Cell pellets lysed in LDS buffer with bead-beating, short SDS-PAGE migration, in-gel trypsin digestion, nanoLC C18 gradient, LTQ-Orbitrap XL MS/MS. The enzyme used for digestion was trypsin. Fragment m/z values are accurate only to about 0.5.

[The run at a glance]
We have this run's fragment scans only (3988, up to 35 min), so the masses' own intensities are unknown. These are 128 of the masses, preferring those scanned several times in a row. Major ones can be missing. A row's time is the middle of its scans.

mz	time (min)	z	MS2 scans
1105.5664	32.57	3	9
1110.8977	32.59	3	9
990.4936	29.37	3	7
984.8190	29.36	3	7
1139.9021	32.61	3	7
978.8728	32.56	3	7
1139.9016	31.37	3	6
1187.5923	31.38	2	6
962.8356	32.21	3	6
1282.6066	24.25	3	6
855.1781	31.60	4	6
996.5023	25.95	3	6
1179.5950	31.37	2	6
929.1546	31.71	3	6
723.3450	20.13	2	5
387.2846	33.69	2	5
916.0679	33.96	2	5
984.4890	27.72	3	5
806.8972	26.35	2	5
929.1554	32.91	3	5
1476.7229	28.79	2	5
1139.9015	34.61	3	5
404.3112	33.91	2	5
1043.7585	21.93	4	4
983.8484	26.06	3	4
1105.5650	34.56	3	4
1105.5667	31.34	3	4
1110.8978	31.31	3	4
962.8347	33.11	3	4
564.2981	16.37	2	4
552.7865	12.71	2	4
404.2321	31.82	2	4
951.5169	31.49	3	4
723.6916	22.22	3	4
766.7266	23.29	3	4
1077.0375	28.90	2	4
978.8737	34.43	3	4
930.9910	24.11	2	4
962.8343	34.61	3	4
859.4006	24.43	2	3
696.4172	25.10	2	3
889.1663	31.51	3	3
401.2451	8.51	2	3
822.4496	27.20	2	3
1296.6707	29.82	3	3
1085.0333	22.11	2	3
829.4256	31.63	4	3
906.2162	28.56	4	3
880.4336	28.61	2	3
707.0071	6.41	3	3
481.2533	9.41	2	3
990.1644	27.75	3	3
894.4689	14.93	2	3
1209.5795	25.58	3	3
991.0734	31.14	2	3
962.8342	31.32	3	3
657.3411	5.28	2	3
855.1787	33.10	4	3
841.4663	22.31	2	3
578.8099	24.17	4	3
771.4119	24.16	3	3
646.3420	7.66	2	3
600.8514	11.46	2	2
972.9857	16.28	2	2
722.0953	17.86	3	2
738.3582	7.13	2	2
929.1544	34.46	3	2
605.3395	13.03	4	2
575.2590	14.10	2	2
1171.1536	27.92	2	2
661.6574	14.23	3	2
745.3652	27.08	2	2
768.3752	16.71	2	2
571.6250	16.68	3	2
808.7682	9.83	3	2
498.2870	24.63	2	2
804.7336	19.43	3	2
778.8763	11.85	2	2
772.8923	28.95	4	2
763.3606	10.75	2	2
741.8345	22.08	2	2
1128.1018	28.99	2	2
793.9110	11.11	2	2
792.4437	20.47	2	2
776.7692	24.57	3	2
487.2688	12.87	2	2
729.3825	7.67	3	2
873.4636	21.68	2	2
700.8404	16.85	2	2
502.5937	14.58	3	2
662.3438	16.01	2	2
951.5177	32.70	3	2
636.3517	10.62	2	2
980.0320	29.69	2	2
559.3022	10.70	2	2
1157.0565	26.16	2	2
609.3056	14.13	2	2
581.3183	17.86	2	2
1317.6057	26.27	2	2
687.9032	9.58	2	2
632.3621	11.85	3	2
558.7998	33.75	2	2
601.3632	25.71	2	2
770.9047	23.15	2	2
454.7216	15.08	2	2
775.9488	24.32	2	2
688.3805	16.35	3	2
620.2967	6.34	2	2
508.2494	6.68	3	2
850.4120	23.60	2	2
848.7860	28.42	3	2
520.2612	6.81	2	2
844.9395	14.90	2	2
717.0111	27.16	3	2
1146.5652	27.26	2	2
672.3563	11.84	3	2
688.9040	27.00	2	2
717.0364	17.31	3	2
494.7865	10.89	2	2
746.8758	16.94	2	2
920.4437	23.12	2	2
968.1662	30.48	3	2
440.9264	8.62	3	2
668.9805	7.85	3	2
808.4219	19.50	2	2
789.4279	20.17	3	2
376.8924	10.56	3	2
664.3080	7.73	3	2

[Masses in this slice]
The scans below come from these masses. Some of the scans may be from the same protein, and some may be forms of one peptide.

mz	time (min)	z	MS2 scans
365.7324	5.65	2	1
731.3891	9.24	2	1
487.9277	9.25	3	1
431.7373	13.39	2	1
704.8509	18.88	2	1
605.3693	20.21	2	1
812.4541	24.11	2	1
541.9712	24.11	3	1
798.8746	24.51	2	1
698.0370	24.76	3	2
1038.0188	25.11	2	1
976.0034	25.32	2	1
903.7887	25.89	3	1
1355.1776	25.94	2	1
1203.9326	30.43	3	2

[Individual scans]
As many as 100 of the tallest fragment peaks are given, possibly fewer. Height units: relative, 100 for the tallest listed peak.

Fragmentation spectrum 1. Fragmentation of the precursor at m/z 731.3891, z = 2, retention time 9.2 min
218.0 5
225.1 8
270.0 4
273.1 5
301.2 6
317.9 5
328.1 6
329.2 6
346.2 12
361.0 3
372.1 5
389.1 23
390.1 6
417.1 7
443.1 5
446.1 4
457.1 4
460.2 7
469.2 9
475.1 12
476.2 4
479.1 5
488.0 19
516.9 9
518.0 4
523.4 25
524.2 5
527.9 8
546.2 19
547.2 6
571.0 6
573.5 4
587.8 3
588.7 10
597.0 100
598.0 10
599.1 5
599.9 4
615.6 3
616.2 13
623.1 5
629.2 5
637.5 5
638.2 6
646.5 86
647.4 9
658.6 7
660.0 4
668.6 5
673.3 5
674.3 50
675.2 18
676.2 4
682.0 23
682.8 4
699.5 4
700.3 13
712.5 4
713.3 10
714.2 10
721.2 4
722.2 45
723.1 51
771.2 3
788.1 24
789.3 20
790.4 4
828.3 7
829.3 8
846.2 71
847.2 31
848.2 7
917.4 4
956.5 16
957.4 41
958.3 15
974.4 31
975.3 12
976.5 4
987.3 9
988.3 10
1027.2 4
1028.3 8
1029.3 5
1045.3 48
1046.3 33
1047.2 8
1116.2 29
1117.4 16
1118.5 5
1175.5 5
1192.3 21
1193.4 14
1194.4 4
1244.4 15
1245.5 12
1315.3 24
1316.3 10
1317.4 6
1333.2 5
Best candidate: VAVFAQGDKAEQAK [very high, 99%]
Peak labels: 597.0 (y11++), 646.5 (y12++), 846.2 (y8), 723.1 (precursor-NH3++), 674.3 (y6), 1045.3 (y10), 722.2 (precursor-H2O++), 1046.3 (y10 M+1), 974.4 (y9), 847.2 (y8 M+1), 1116.2 (b11), 523.4 (y10++), 1315.3 (b13), 788.1 (b8), 682.0 (y13++), 389.1 (a4), 1192.3 (y11), 546.2 (y5), 488.0 (b5), 675.2 (y6 M+1), 1117.4 (b11 M+1), 1244.4 (b12), 1193.4 (y11 M+1), 616.2 (b6), 975.3 (y9 M+1), 346.2 (y3), 475.1 (y4), 1245.5 (b12 M+1), 1316.3 (b13 M+1), 987.3 (b10), 1028.3 (y10-NH3), 829.3 (y8-NH3), 828.3 (y8-H2O), 417.1 (b4), 460.2 (a5), 547.2 (y5 M+1), 1029.3 (y10-NH3 M+1), 218.0 (y2), 270.0 (b3), 476.2 (y4 M+1), 1027.2 (y10-H2O)

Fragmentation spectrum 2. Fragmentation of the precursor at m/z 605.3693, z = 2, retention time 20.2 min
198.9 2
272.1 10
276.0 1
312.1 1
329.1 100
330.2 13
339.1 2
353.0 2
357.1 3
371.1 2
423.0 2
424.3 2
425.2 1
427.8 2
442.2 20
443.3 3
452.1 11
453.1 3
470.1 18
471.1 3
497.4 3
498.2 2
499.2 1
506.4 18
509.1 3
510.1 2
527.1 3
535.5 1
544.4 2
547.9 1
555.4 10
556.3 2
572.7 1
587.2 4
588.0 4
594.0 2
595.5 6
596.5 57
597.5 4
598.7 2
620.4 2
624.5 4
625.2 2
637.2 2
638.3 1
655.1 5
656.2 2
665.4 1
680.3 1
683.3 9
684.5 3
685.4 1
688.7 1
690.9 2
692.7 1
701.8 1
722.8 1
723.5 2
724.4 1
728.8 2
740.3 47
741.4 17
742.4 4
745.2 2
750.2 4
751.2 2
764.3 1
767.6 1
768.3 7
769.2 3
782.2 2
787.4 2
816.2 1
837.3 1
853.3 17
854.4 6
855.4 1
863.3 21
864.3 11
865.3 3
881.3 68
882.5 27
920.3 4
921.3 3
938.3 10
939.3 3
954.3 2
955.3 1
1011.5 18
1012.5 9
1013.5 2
Best candidate: VVGTLGQILGPR [very high, 99%]
Peak labels: 329.1 (y3), 881.3 (b9), 596.5 (precursor-H2O++), 740.3 (y7), 882.5 (b9 M+1), 863.3 (b9-H2O), 442.2 (y4 or a5), 470.1 (b5), 1011.5 (y10), 506.4 (y10++), 741.4 (y7 M+1), 853.3 (y8), 452.1 (b5-H2O), 864.3 (b9-H2O M+1), 272.1 (y2), 555.4 (y5), 938.3 (b10), 683.3 (y6), 1012.5 (y10 M+1), 768.3 (b8), 854.4 (y8 M+1), 655.1 (b7), 920.3 (b10-H2O), 750.2 (b8-H2O), 357.1 (b4), 769.2 (b8 M+1), 471.1 (b5 M+1), 939.3 (b10 M+1), 684.5 (y6 M+1), 527.1 (b6), 453.1 (b5-H2O M+1), 509.1 (b6-H2O), 556.3 (y5 M+1), 198.9 (b2), 656.2 (b7 M+1), 637.2 (b7-H2O)

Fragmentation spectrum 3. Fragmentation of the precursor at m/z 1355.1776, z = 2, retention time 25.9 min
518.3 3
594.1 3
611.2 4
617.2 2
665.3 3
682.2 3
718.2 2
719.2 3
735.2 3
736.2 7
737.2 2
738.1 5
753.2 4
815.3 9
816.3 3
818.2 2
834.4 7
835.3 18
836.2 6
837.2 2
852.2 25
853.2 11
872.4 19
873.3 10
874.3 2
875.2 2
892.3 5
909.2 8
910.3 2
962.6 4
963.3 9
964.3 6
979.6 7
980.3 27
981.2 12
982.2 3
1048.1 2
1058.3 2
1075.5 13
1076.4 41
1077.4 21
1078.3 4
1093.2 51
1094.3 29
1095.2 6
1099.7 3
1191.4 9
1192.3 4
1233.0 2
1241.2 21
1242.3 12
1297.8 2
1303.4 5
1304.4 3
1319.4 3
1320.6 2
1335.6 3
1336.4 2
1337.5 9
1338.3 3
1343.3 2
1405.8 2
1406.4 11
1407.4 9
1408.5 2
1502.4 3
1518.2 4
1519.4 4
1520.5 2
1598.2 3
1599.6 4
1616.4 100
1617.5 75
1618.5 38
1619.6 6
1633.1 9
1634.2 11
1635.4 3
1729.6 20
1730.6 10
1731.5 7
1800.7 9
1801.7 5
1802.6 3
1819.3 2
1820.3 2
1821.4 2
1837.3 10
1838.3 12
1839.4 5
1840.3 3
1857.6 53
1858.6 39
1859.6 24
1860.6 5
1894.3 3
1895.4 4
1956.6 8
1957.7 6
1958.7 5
Best candidate: NNPADVAAVGALPLSQDGFGPTVEDVR [very high, 99%]
Peak labels: 1616.4 (y15), 1617.5 (y15 M+1), 1857.6 (y18), 1093.2 (b12), 1076.4 (y10), 1858.6 (y18 M+1), 1094.3 (b12 M+1), 980.3 (b11), 852.2 (b9), 1077.4 (y10 M+1), 1241.2 (y25++), 1729.6 (y16), 872.4 (y8), 835.3 (b9-NH3), 1075.5 (b12-H2O), 981.2 (b11 M+1), 1406.4 (y13), 853.2 (b9 M+1), 873.3 (y8 M+1), 1730.6 (y16 M+1), 1800.7 (y17), 1407.4 (y13 M+1), 815.3 (y7), 1191.4 (y11), 963.3 (b11-NH3), 1956.6 (y19), 909.2 (b10), 834.4 (b9-H2O), 736.2 (b8-NH3), 836.2 (b9-NH3 M+1), 1957.7 (y19 M+1), 964.3 (b11-NH3 M+1), 892.3 (b10-NH3), 1801.7 (y17 M+1), 1303.4 (b14), 753.2 (b8), 611.2 (b6), 1599.6 (y15-NH3), 1192.3 (y11 M+1), 1304.4 (b14 M+1), 1319.4 (y12), 735.2 (b8-H2O), 816.3 (y7 M+1), 594.1 (b6-NH3), 682.2 (b7), 1502.4 (y14-NH3), 665.3 (b7-NH3), 737.2 (b8-NH3 M+1), 1058.3 (y10-H2O), 910.3 (b10 M+1), 617.2 (y5), 718.2 (y6)

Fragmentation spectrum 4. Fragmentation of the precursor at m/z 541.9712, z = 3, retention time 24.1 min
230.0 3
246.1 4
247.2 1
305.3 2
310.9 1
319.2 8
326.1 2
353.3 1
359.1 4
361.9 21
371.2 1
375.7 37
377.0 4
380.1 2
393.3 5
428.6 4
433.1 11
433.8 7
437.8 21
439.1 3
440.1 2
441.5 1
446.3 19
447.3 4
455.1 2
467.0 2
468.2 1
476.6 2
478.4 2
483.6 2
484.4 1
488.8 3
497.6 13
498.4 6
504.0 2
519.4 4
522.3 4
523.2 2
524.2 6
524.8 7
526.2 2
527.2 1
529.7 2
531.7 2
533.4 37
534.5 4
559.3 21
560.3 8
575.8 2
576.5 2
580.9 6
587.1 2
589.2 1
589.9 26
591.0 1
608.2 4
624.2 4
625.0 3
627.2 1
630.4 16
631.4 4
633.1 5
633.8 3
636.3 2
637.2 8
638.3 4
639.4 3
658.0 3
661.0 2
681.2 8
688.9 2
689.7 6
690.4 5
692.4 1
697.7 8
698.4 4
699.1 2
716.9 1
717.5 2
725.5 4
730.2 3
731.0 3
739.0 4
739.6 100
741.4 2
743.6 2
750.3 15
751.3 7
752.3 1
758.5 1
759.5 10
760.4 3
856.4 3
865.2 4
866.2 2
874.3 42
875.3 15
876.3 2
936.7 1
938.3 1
Best candidate: TKFYPIDEALSLVK [very high, 99%]
Peak labels: 739.6 (b13++), 874.3 (y8), 375.7 (b6++), 533.4 (b9++), 589.9 (b10++), 559.3 (y5), 437.8 (y8++), 446.3 (y4), 630.4 (y6), 875.3 (y8 M+1), 750.3 (b6), 497.6 (b8++), 433.1 (b7++), 759.5 (y7), 319.2 (b5++), 637.2 (b5), 560.3 (y5 M+1), 751.3 (b6 M+1), 631.4 (y6 M+1), 447.3 (y4 M+1), 638.3 (b5 M+1), 246.1 (y2), 760.4 (y7 M+1), 230.0 (b2), 380.1 (y7++)

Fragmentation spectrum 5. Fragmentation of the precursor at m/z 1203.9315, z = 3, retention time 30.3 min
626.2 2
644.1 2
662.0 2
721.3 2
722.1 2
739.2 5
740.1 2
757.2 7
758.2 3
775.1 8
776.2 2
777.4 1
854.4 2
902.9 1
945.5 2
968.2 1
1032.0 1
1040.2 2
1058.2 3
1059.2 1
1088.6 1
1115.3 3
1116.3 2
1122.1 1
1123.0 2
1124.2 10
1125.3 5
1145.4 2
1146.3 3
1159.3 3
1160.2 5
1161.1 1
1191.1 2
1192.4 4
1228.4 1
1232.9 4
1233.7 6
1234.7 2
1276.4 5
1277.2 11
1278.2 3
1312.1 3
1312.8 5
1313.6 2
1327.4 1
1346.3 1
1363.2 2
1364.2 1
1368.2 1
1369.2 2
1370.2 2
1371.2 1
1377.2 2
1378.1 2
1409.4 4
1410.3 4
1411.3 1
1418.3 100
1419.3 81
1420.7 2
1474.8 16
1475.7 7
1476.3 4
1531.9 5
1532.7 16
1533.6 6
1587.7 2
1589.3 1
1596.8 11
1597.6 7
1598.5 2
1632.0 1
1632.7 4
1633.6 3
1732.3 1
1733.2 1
Best candidate: SSATAEDLPDASFAGQQESYLNVLGIDDVLDKIK [very high, 99%]
Peak labels: 1418.3 (y26++), 1532.7 (y28++), 1474.8 (y27++), 1596.8 (y29++), 1124.2 (y20++), 757.2 (b8-H2O), 1632.7 (y30++), 1409.4 (y26-H2O++), 758.2 (b8-H2O M+1), 1312.1 (y24++), 945.5 (y8)

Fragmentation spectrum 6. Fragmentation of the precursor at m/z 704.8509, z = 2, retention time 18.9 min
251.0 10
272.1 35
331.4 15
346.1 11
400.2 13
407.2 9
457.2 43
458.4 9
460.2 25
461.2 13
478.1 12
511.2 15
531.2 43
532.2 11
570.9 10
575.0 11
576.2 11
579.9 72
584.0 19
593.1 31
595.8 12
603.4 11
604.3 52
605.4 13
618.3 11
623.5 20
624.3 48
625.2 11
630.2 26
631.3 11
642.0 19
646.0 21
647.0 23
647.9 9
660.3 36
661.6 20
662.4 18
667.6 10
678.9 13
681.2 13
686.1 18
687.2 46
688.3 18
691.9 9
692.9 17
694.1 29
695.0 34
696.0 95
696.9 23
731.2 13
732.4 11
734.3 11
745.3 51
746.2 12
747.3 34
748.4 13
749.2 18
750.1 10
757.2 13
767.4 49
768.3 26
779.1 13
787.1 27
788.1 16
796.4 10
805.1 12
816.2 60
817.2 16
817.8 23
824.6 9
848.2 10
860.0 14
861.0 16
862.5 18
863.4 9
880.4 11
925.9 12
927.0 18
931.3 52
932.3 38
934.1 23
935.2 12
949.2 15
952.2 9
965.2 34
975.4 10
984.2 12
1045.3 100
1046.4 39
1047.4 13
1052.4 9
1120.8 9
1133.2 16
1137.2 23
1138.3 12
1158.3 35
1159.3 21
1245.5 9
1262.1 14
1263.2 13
Best candidate: YSINDADVAELAK [very high, 99%]
Peak labels: 1045.3 (y10), 696.0 (precursor-H2O++), 579.9 (y11++), 816.2 (y8), 931.3 (y9), 745.3 (y7), 531.2 (y5), 1046.4 (y10 M+1), 932.3 (y9 M+1), 1158.3 (y11), 593.1 (b5), 630.2 (y6), 460.2 (y4), 1159.3 (y11 M+1), 817.2 (y8 M+1), 949.2 (b9), 779.1 (b7), 478.1 (b4), 746.2 (y7 M+1), 575.0 (b5-H2O), 631.3 (y6 M+1), 532.2 (y5 M+1), 346.1 (b3-H2O), 251.0 (b2), 1245.5 (y12)

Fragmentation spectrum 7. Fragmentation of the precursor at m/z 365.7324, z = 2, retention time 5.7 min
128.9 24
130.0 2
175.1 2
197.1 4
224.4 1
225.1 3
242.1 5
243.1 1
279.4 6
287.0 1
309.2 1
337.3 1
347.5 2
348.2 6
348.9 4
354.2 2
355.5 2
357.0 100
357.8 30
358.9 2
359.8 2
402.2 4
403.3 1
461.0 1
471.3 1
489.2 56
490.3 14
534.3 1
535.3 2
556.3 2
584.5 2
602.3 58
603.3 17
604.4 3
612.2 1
Best candidate: KLSGGIR [low, 60%]; KLIGGSR [very low, 10%]
Peak labels (first sequence): 357.0 (precursor-H2O++), 602.3 (y6), 489.2 (y5), 603.3 (y6 M+1), 490.3 (y5 M+1), 242.1 (b2), 402.2 (y4), 225.1 (b2-NH3), 175.1 (y1), 556.3 (b6), 403.3 (y4 M+1)

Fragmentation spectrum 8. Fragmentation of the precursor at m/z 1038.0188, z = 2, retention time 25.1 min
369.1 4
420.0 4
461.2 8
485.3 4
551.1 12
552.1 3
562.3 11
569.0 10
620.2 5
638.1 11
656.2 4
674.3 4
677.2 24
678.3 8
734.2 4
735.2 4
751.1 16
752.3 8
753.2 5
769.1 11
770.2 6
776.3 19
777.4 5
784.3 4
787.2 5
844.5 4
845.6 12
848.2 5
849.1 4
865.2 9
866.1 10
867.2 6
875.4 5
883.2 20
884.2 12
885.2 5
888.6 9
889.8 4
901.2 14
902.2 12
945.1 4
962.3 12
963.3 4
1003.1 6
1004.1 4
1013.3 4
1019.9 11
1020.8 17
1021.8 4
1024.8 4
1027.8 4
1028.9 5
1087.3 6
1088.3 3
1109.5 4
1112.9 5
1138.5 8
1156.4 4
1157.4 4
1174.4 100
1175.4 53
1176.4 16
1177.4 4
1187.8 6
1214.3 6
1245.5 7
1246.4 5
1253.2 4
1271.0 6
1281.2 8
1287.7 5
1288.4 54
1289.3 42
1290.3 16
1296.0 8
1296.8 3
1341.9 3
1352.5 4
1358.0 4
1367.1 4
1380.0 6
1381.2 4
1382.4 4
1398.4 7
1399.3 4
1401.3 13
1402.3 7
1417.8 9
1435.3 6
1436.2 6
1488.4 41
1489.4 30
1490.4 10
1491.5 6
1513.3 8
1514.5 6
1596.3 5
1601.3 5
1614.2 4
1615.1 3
Best candidate: EGISSISLNPDSVVDTWQK [very high, 99%]
Peak labels: 1174.4 (y10), 1288.4 (y11), 1175.4 (y10 M+1), 1289.3 (y11 M+1), 1488.4 (y13), 1489.4 (y13 M+1), 677.2 (y5), 883.2 (b9-H2O), 776.3 (y6), 901.2 (b9), 1401.3 (y12), 884.2 (b9-H2O M+1), 962.3 (y8), 769.1 (b8-H2O), 562.3 (y4), 569.0 (b6-H2O), 888.6 (y16++), 1513.3 (b15), 461.2 (y3), 678.3 (y5 M+1), 1398.4 (b14), 1402.3 (y12 M+1), 770.2 (b8-H2O M+1), 1514.5 (b15 M+1), 777.4 (y6 M+1), 875.4 (y7), 787.2 (b8), 963.3 (y8 M+1), 1156.4 (y10-H2O), 656.2 (b7-H2O), 1399.3 (b14 M+1), 369.1 (b4-H2O), 674.3 (b7)

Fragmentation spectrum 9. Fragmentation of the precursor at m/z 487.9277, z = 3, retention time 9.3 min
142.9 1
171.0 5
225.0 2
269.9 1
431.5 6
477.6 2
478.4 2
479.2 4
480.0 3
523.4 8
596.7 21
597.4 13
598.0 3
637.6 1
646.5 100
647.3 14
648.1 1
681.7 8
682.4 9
Same neutral mass as scan 1, at another charge and at about the same time. Shared peaks include that scan's y10++, y11++, y12++ and y13++.
Best candidate: VAVFAQGDKAEQAK [high, 90%]
Peak labels: 646.5 (y12++), 596.7 (y11++), 523.4 (y10++), 681.7 (y13++), 431.5 (y12+++), 171.0 (b2)

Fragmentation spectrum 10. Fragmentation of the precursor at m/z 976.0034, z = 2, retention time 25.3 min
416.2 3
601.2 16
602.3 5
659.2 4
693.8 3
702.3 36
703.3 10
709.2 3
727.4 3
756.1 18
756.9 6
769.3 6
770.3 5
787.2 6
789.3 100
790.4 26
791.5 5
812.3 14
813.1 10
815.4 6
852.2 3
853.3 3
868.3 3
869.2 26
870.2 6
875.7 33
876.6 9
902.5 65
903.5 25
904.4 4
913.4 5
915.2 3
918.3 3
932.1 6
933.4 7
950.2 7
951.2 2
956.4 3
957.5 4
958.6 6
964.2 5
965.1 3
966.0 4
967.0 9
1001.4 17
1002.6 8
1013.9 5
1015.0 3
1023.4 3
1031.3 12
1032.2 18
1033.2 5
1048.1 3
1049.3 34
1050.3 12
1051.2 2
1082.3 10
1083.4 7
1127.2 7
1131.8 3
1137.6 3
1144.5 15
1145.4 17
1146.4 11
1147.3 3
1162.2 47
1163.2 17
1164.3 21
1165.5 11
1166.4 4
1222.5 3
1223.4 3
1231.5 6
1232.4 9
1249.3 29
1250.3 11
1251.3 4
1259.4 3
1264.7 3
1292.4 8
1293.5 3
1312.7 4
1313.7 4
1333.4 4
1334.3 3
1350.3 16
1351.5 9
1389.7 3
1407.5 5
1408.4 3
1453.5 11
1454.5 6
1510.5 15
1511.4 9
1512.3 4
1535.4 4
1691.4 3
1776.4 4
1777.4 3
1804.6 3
Best candidate: TNLSQDGAYVLPFEQLR [very high, 99%]
Peak labels: 789.3 (y6), 902.5 (y7), 1162.2 (b11), 1049.3 (b10), 790.4 (y6 M+1), 903.5 (y7 M+1), 1164.3 (y9), 1032.2 (b10-NH3), 1145.4 (b11-NH3), 1163.2 (b11 M+1), 1001.4 (y8), 1144.5 (b11-H2O), 812.3 (y14++), 1050.3 (b10 M+1), 1031.3 (b10-H2O), 1146.4 (b11-NH3 M+1), 1165.5 (y9 M+1), 967.0 (precursor-H2O++), 1292.4 (y11), 1002.6 (y8 M+1), 950.2 (b9), 787.2 (b8), 1231.5 (a12), 932.1 (b9-H2O), 769.3 (b8-H2O), 1033.2 (b10-NH3 M+1), 1407.5 (y12), 659.2 (b6), 868.3 (y15++), 1259.4 (b12), 1293.5 (y11 M+1), 1408.4 (y12 M+1), 951.2 (b9 M+1)

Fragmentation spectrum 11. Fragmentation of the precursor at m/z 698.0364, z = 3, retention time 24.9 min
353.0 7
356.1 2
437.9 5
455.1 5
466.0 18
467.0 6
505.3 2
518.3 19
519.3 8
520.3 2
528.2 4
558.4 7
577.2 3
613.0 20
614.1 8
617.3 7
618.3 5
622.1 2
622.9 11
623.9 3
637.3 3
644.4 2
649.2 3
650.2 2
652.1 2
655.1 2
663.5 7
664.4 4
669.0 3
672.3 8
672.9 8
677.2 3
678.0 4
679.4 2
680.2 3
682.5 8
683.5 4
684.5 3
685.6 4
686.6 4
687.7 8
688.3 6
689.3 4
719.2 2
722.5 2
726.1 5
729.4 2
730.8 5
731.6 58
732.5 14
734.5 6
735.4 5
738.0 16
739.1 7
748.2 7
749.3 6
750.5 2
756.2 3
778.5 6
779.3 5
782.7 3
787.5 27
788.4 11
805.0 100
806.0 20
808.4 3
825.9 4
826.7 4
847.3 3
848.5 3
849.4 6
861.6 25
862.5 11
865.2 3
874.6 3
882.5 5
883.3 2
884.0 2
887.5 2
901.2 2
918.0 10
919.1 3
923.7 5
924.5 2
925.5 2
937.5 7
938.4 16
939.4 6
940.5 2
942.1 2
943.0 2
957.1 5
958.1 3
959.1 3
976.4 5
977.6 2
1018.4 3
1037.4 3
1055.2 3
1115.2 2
Best candidate: VRDEMGLTNVEVMVPFVR selected as M+1 [high, 90%]
Peak labels: 787.5 (b14++ or y14-H2O++), 518.3 (y4), 738.0 (b13++), 622.9 (b11++), 519.3 (y4 M+1), 617.3 (y5), 688.3 (b6), 976.4 (y8), 689.3 (b6 M+1), 977.6 (y8 M+1)

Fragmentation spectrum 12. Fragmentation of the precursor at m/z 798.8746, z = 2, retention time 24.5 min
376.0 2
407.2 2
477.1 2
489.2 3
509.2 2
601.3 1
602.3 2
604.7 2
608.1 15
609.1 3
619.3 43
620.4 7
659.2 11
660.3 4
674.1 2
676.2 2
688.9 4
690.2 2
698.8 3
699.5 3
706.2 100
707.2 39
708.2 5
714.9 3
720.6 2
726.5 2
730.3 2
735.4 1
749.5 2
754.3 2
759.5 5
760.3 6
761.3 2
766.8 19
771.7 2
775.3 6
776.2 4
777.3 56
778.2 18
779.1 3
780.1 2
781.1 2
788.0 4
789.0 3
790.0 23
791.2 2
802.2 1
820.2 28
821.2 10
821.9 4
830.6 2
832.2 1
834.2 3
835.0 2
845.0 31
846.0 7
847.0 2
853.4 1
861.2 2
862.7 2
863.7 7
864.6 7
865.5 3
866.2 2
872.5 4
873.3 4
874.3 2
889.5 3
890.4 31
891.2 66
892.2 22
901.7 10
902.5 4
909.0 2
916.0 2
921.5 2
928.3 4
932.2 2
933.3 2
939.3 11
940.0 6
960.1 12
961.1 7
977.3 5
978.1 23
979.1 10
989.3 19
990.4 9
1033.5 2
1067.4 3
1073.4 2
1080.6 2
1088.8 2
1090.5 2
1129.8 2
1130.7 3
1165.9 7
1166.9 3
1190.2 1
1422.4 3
Best candidate: MDFDVVIASPDTMR [very high, 99%]
Peak labels: 706.2 (y6), 891.2 (b8), 777.3 (y7), 619.3 (y5), 890.4 (y8), 820.2 (b7), 978.1 (b9), 790.0 (precursor-H2O++), 892.2 (b8 M+1), 989.3 (y9), 778.2 (y7 M+1), 608.1 (b5), 960.1 (b9-H2O), 979.1 (b9 M+1), 821.2 (b7 M+1), 990.4 (y9 M+1), 961.1 (b9-H2O M+1), 620.4 (y5 M+1), 1422.4 (b13), 609.1 (b5 M+1), 376.0 (b3-H2O)

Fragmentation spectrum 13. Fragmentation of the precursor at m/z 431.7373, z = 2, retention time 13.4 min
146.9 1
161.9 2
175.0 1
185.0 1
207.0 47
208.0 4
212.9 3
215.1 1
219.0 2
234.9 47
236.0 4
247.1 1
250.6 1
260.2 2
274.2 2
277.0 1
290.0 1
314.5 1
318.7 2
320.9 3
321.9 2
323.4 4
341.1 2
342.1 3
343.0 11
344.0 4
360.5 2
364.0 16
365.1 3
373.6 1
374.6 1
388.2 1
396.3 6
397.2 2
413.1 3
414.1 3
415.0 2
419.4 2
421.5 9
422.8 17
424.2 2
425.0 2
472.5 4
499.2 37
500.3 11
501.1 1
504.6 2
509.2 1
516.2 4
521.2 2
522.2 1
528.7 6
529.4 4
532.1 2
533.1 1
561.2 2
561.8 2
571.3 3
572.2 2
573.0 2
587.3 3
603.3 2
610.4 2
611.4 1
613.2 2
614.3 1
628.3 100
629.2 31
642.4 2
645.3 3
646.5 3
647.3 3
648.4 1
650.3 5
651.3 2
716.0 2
Best candidate: SFEPAALK [high, 95%]
Peak labels: 628.3 (y6), 234.9 (b2), 207.0 (a2), 499.2 (y5), 629.2 (y6 M+1), 422.8 (precursor-H2O++), 364.0 (b3), 500.3 (y5 M+1), 365.1 (b3 M+1), 610.4 (y6-H2O)

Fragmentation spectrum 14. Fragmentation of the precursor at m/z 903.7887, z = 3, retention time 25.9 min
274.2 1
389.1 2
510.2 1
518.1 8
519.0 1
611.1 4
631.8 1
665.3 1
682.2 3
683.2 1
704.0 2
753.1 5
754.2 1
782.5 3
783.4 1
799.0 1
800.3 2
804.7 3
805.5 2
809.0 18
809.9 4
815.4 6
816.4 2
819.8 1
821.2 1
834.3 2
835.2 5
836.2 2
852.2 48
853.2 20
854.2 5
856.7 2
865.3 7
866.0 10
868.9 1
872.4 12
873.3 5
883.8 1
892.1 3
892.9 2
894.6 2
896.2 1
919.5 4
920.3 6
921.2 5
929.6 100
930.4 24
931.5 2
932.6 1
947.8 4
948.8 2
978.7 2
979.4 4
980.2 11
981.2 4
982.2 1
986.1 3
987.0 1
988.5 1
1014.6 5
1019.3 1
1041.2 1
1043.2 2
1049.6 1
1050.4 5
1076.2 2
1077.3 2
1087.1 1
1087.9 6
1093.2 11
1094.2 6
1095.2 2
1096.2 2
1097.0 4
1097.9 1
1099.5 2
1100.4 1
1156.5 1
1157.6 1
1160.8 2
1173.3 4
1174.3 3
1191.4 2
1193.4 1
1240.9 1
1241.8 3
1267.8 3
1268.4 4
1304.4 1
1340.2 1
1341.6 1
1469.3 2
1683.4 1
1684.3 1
Same neutral mass as scan 3, in a different charge state and at about the same time. Recurring here: that scan's b6, b7, b8, b9, b11, b12, y7 and y8.
Best candidate: NNPADVAAVGALPLSQDGFGPTVEDVR [very high, 99%]
Peak labels: 929.6 (y18++), 852.2 (b9), 853.2 (b9 M+1), 809.0 (y15++), 872.4 (y8), 980.2 (b11), 1093.2 (b12), 518.1 (y4), 865.3 (y16++), 815.4 (y7), 920.3 (y18-H2O++), 1094.2 (b12 M+1), 753.1 (b8), 835.2 (b9-NH3), 1014.6 (y20++), 873.3 (y8 M+1), 981.2 (b11 M+1), 919.5 (b19++), 611.1 (b6), 947.8 (b20++), 682.2 (b7), 834.3 (b9-H2O), 978.7 (y19++), 836.2 (b9-NH3 M+1), 704.0 (y13++), 1099.5 (y22++), 1160.8 (b24++), 816.4 (y7 M+1), 519.0 (y4 M+1), 754.2 (b8 M+1), 683.2 (b7 M+1)

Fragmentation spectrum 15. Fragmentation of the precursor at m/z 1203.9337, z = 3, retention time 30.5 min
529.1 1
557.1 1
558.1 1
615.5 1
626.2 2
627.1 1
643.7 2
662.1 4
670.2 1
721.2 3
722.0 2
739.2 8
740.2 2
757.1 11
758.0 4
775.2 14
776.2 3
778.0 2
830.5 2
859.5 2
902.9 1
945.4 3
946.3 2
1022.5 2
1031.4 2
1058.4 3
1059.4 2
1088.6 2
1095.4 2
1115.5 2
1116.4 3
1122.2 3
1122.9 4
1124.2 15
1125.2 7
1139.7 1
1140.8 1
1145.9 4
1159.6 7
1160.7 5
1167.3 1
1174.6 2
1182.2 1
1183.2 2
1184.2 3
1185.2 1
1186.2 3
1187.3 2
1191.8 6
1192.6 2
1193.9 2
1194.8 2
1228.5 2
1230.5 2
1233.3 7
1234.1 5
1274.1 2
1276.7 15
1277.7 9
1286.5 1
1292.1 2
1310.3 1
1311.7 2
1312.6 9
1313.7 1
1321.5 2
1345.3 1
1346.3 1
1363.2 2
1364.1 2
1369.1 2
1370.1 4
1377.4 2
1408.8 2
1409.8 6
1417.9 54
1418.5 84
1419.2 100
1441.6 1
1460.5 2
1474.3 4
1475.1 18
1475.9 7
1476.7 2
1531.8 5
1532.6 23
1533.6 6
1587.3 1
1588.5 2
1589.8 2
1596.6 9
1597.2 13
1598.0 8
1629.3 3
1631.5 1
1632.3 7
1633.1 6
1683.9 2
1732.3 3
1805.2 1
The same precursor as scan 5 and at about the same time. Shared peaks include scan 5's y8, y20++, y26++, y27++, y28++, y29++ and y30++.
Best candidate: SSATAEDLPDASFAGQQESYLNVLGIDDVLDKIK [very high, 99%]
Peak labels: 1418.5 (y26++), 1532.6 (y28++), 1475.1 (y27++), 1276.7 (y23++ or b25++), 1124.2 (y20++), 775.2 (b8), 1597.2 (y29++), 1312.6 (y24++), 1159.6 (y21++), 1233.3 (y22++), 1632.3 (y30++), 1191.8 (b23++), 1531.8 (b16-NH3), 1732.3 (b33++), 776.2 (b8 M+1), 945.4 (y8), 1058.4 (b11), 830.5 (y7), 778.0 (y14++), 1059.4 (b11 M+1), 946.3 (y8 M+1)

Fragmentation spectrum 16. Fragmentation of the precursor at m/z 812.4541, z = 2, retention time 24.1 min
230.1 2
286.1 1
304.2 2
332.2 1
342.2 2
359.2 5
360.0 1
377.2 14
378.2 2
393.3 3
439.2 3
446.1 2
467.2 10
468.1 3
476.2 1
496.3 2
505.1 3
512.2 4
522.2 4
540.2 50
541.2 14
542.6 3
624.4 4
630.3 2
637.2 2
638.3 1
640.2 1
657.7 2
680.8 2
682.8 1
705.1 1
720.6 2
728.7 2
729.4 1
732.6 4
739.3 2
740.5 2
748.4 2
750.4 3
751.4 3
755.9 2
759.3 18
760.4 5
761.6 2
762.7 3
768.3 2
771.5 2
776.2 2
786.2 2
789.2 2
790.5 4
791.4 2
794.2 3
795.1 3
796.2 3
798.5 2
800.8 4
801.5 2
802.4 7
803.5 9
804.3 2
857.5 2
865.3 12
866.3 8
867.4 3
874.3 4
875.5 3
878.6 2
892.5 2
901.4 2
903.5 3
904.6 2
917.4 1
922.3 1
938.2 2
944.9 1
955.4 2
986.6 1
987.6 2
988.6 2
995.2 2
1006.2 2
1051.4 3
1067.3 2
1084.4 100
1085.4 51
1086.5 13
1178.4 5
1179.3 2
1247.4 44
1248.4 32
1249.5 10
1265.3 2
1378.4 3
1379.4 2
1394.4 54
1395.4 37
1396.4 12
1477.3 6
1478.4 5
Same neutral mass as scan 4, at another charge and at about the same time. The peaks in common include scan 4's b5, b6, y6, y7 and y8.
Best candidate: TKFYPIDEALSLVK [very high, 99%]
Peak labels: 1084.4 (y10), 1394.4 (y12), 1085.4 (y10 M+1), 540.2 (b4), 1247.4 (y11), 1395.4 (y12 M+1), 1248.4 (y11 M+1), 759.3 (y7), 377.2 (b3), 865.3 (b7), 803.5 (precursor-H2O++), 1178.4 (b10), 760.4 (y7 M+1), 512.2 (a4), 874.3 (y8), 522.2 (b4-H2O), 750.4 (b6), 1378.4 (b12), 542.6 (y10++), 378.2 (b3 M+1), 1179.3 (b10 M+1), 987.6 (y9), 1265.3 (b11), 1379.4 (b12 M+1), 630.3 (y6), 637.2 (b5), 988.6 (y9 M+1)

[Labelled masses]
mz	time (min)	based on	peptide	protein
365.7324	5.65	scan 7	KLSGGIR (uncertain)	-
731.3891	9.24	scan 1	VAVFAQGDKAEQAK	rplA
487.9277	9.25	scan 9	VAVFAQGDKAEQAK	rplA
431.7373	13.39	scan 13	SFEPAALK	rplA
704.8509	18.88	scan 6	YSINDADVAELAK	Phosphoenolpyruvate synthase (A0ABM9IQB0)
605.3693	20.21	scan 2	VVGTLGQILGPR	rplA
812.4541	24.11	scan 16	TKFYPIDEALSLVK	rplA
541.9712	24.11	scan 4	TKFYPIDEALSLVK	rplA
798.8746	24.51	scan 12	MDFDVVIASPDTMR	rplA
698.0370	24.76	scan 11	VRDEMGLTNVEVMVPFVR selected as M+1	Phosphoenolpyruvate synthase (A0ABM9IQB0)
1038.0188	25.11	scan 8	EGISSISLNPDSVVDTWQK	Phosphoenolpyruvate synthase (A0ABM9IQB0)
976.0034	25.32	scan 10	TNLSQDGAYVLPFEQLR	Phosphoenolpyruvate synthase (A0ABM9IQB0)
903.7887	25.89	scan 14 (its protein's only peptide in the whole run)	NNPADVAAVGALPLSQDGFGPTVEDVR	tsf (rests on one peptide)
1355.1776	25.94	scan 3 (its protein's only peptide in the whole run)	NNPADVAAVGALPLSQDGFGPTVEDVR	tsf (rests on one peptide)
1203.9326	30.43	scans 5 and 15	SSATAEDLPDASFAGQQESYLNVLGIDDVLDKIK	Phosphoenolpyruvate synthase (A0ABM9IQB0)

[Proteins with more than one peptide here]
- Scans 1, 2, 4, 9, 12, 13 and 16: 5 peptides of Large ribosomal subunit protein uL1 (rplA, B2UF70, Ralstonia pickettii). These scans cover residues 18-31, 75-88, 109-134 and 179-186 of its 231 residues.
- Scans 5, 6, 8, 10, 11 and 15: 5 peptides of Phosphoenolpyruvate synthase (ppsA_1, A0ABM9IQB0, Ralstonia pickettii). These scans cover residues 2-18, 130-163, 293-305, 635-652 and 773-791 of its 795 residues.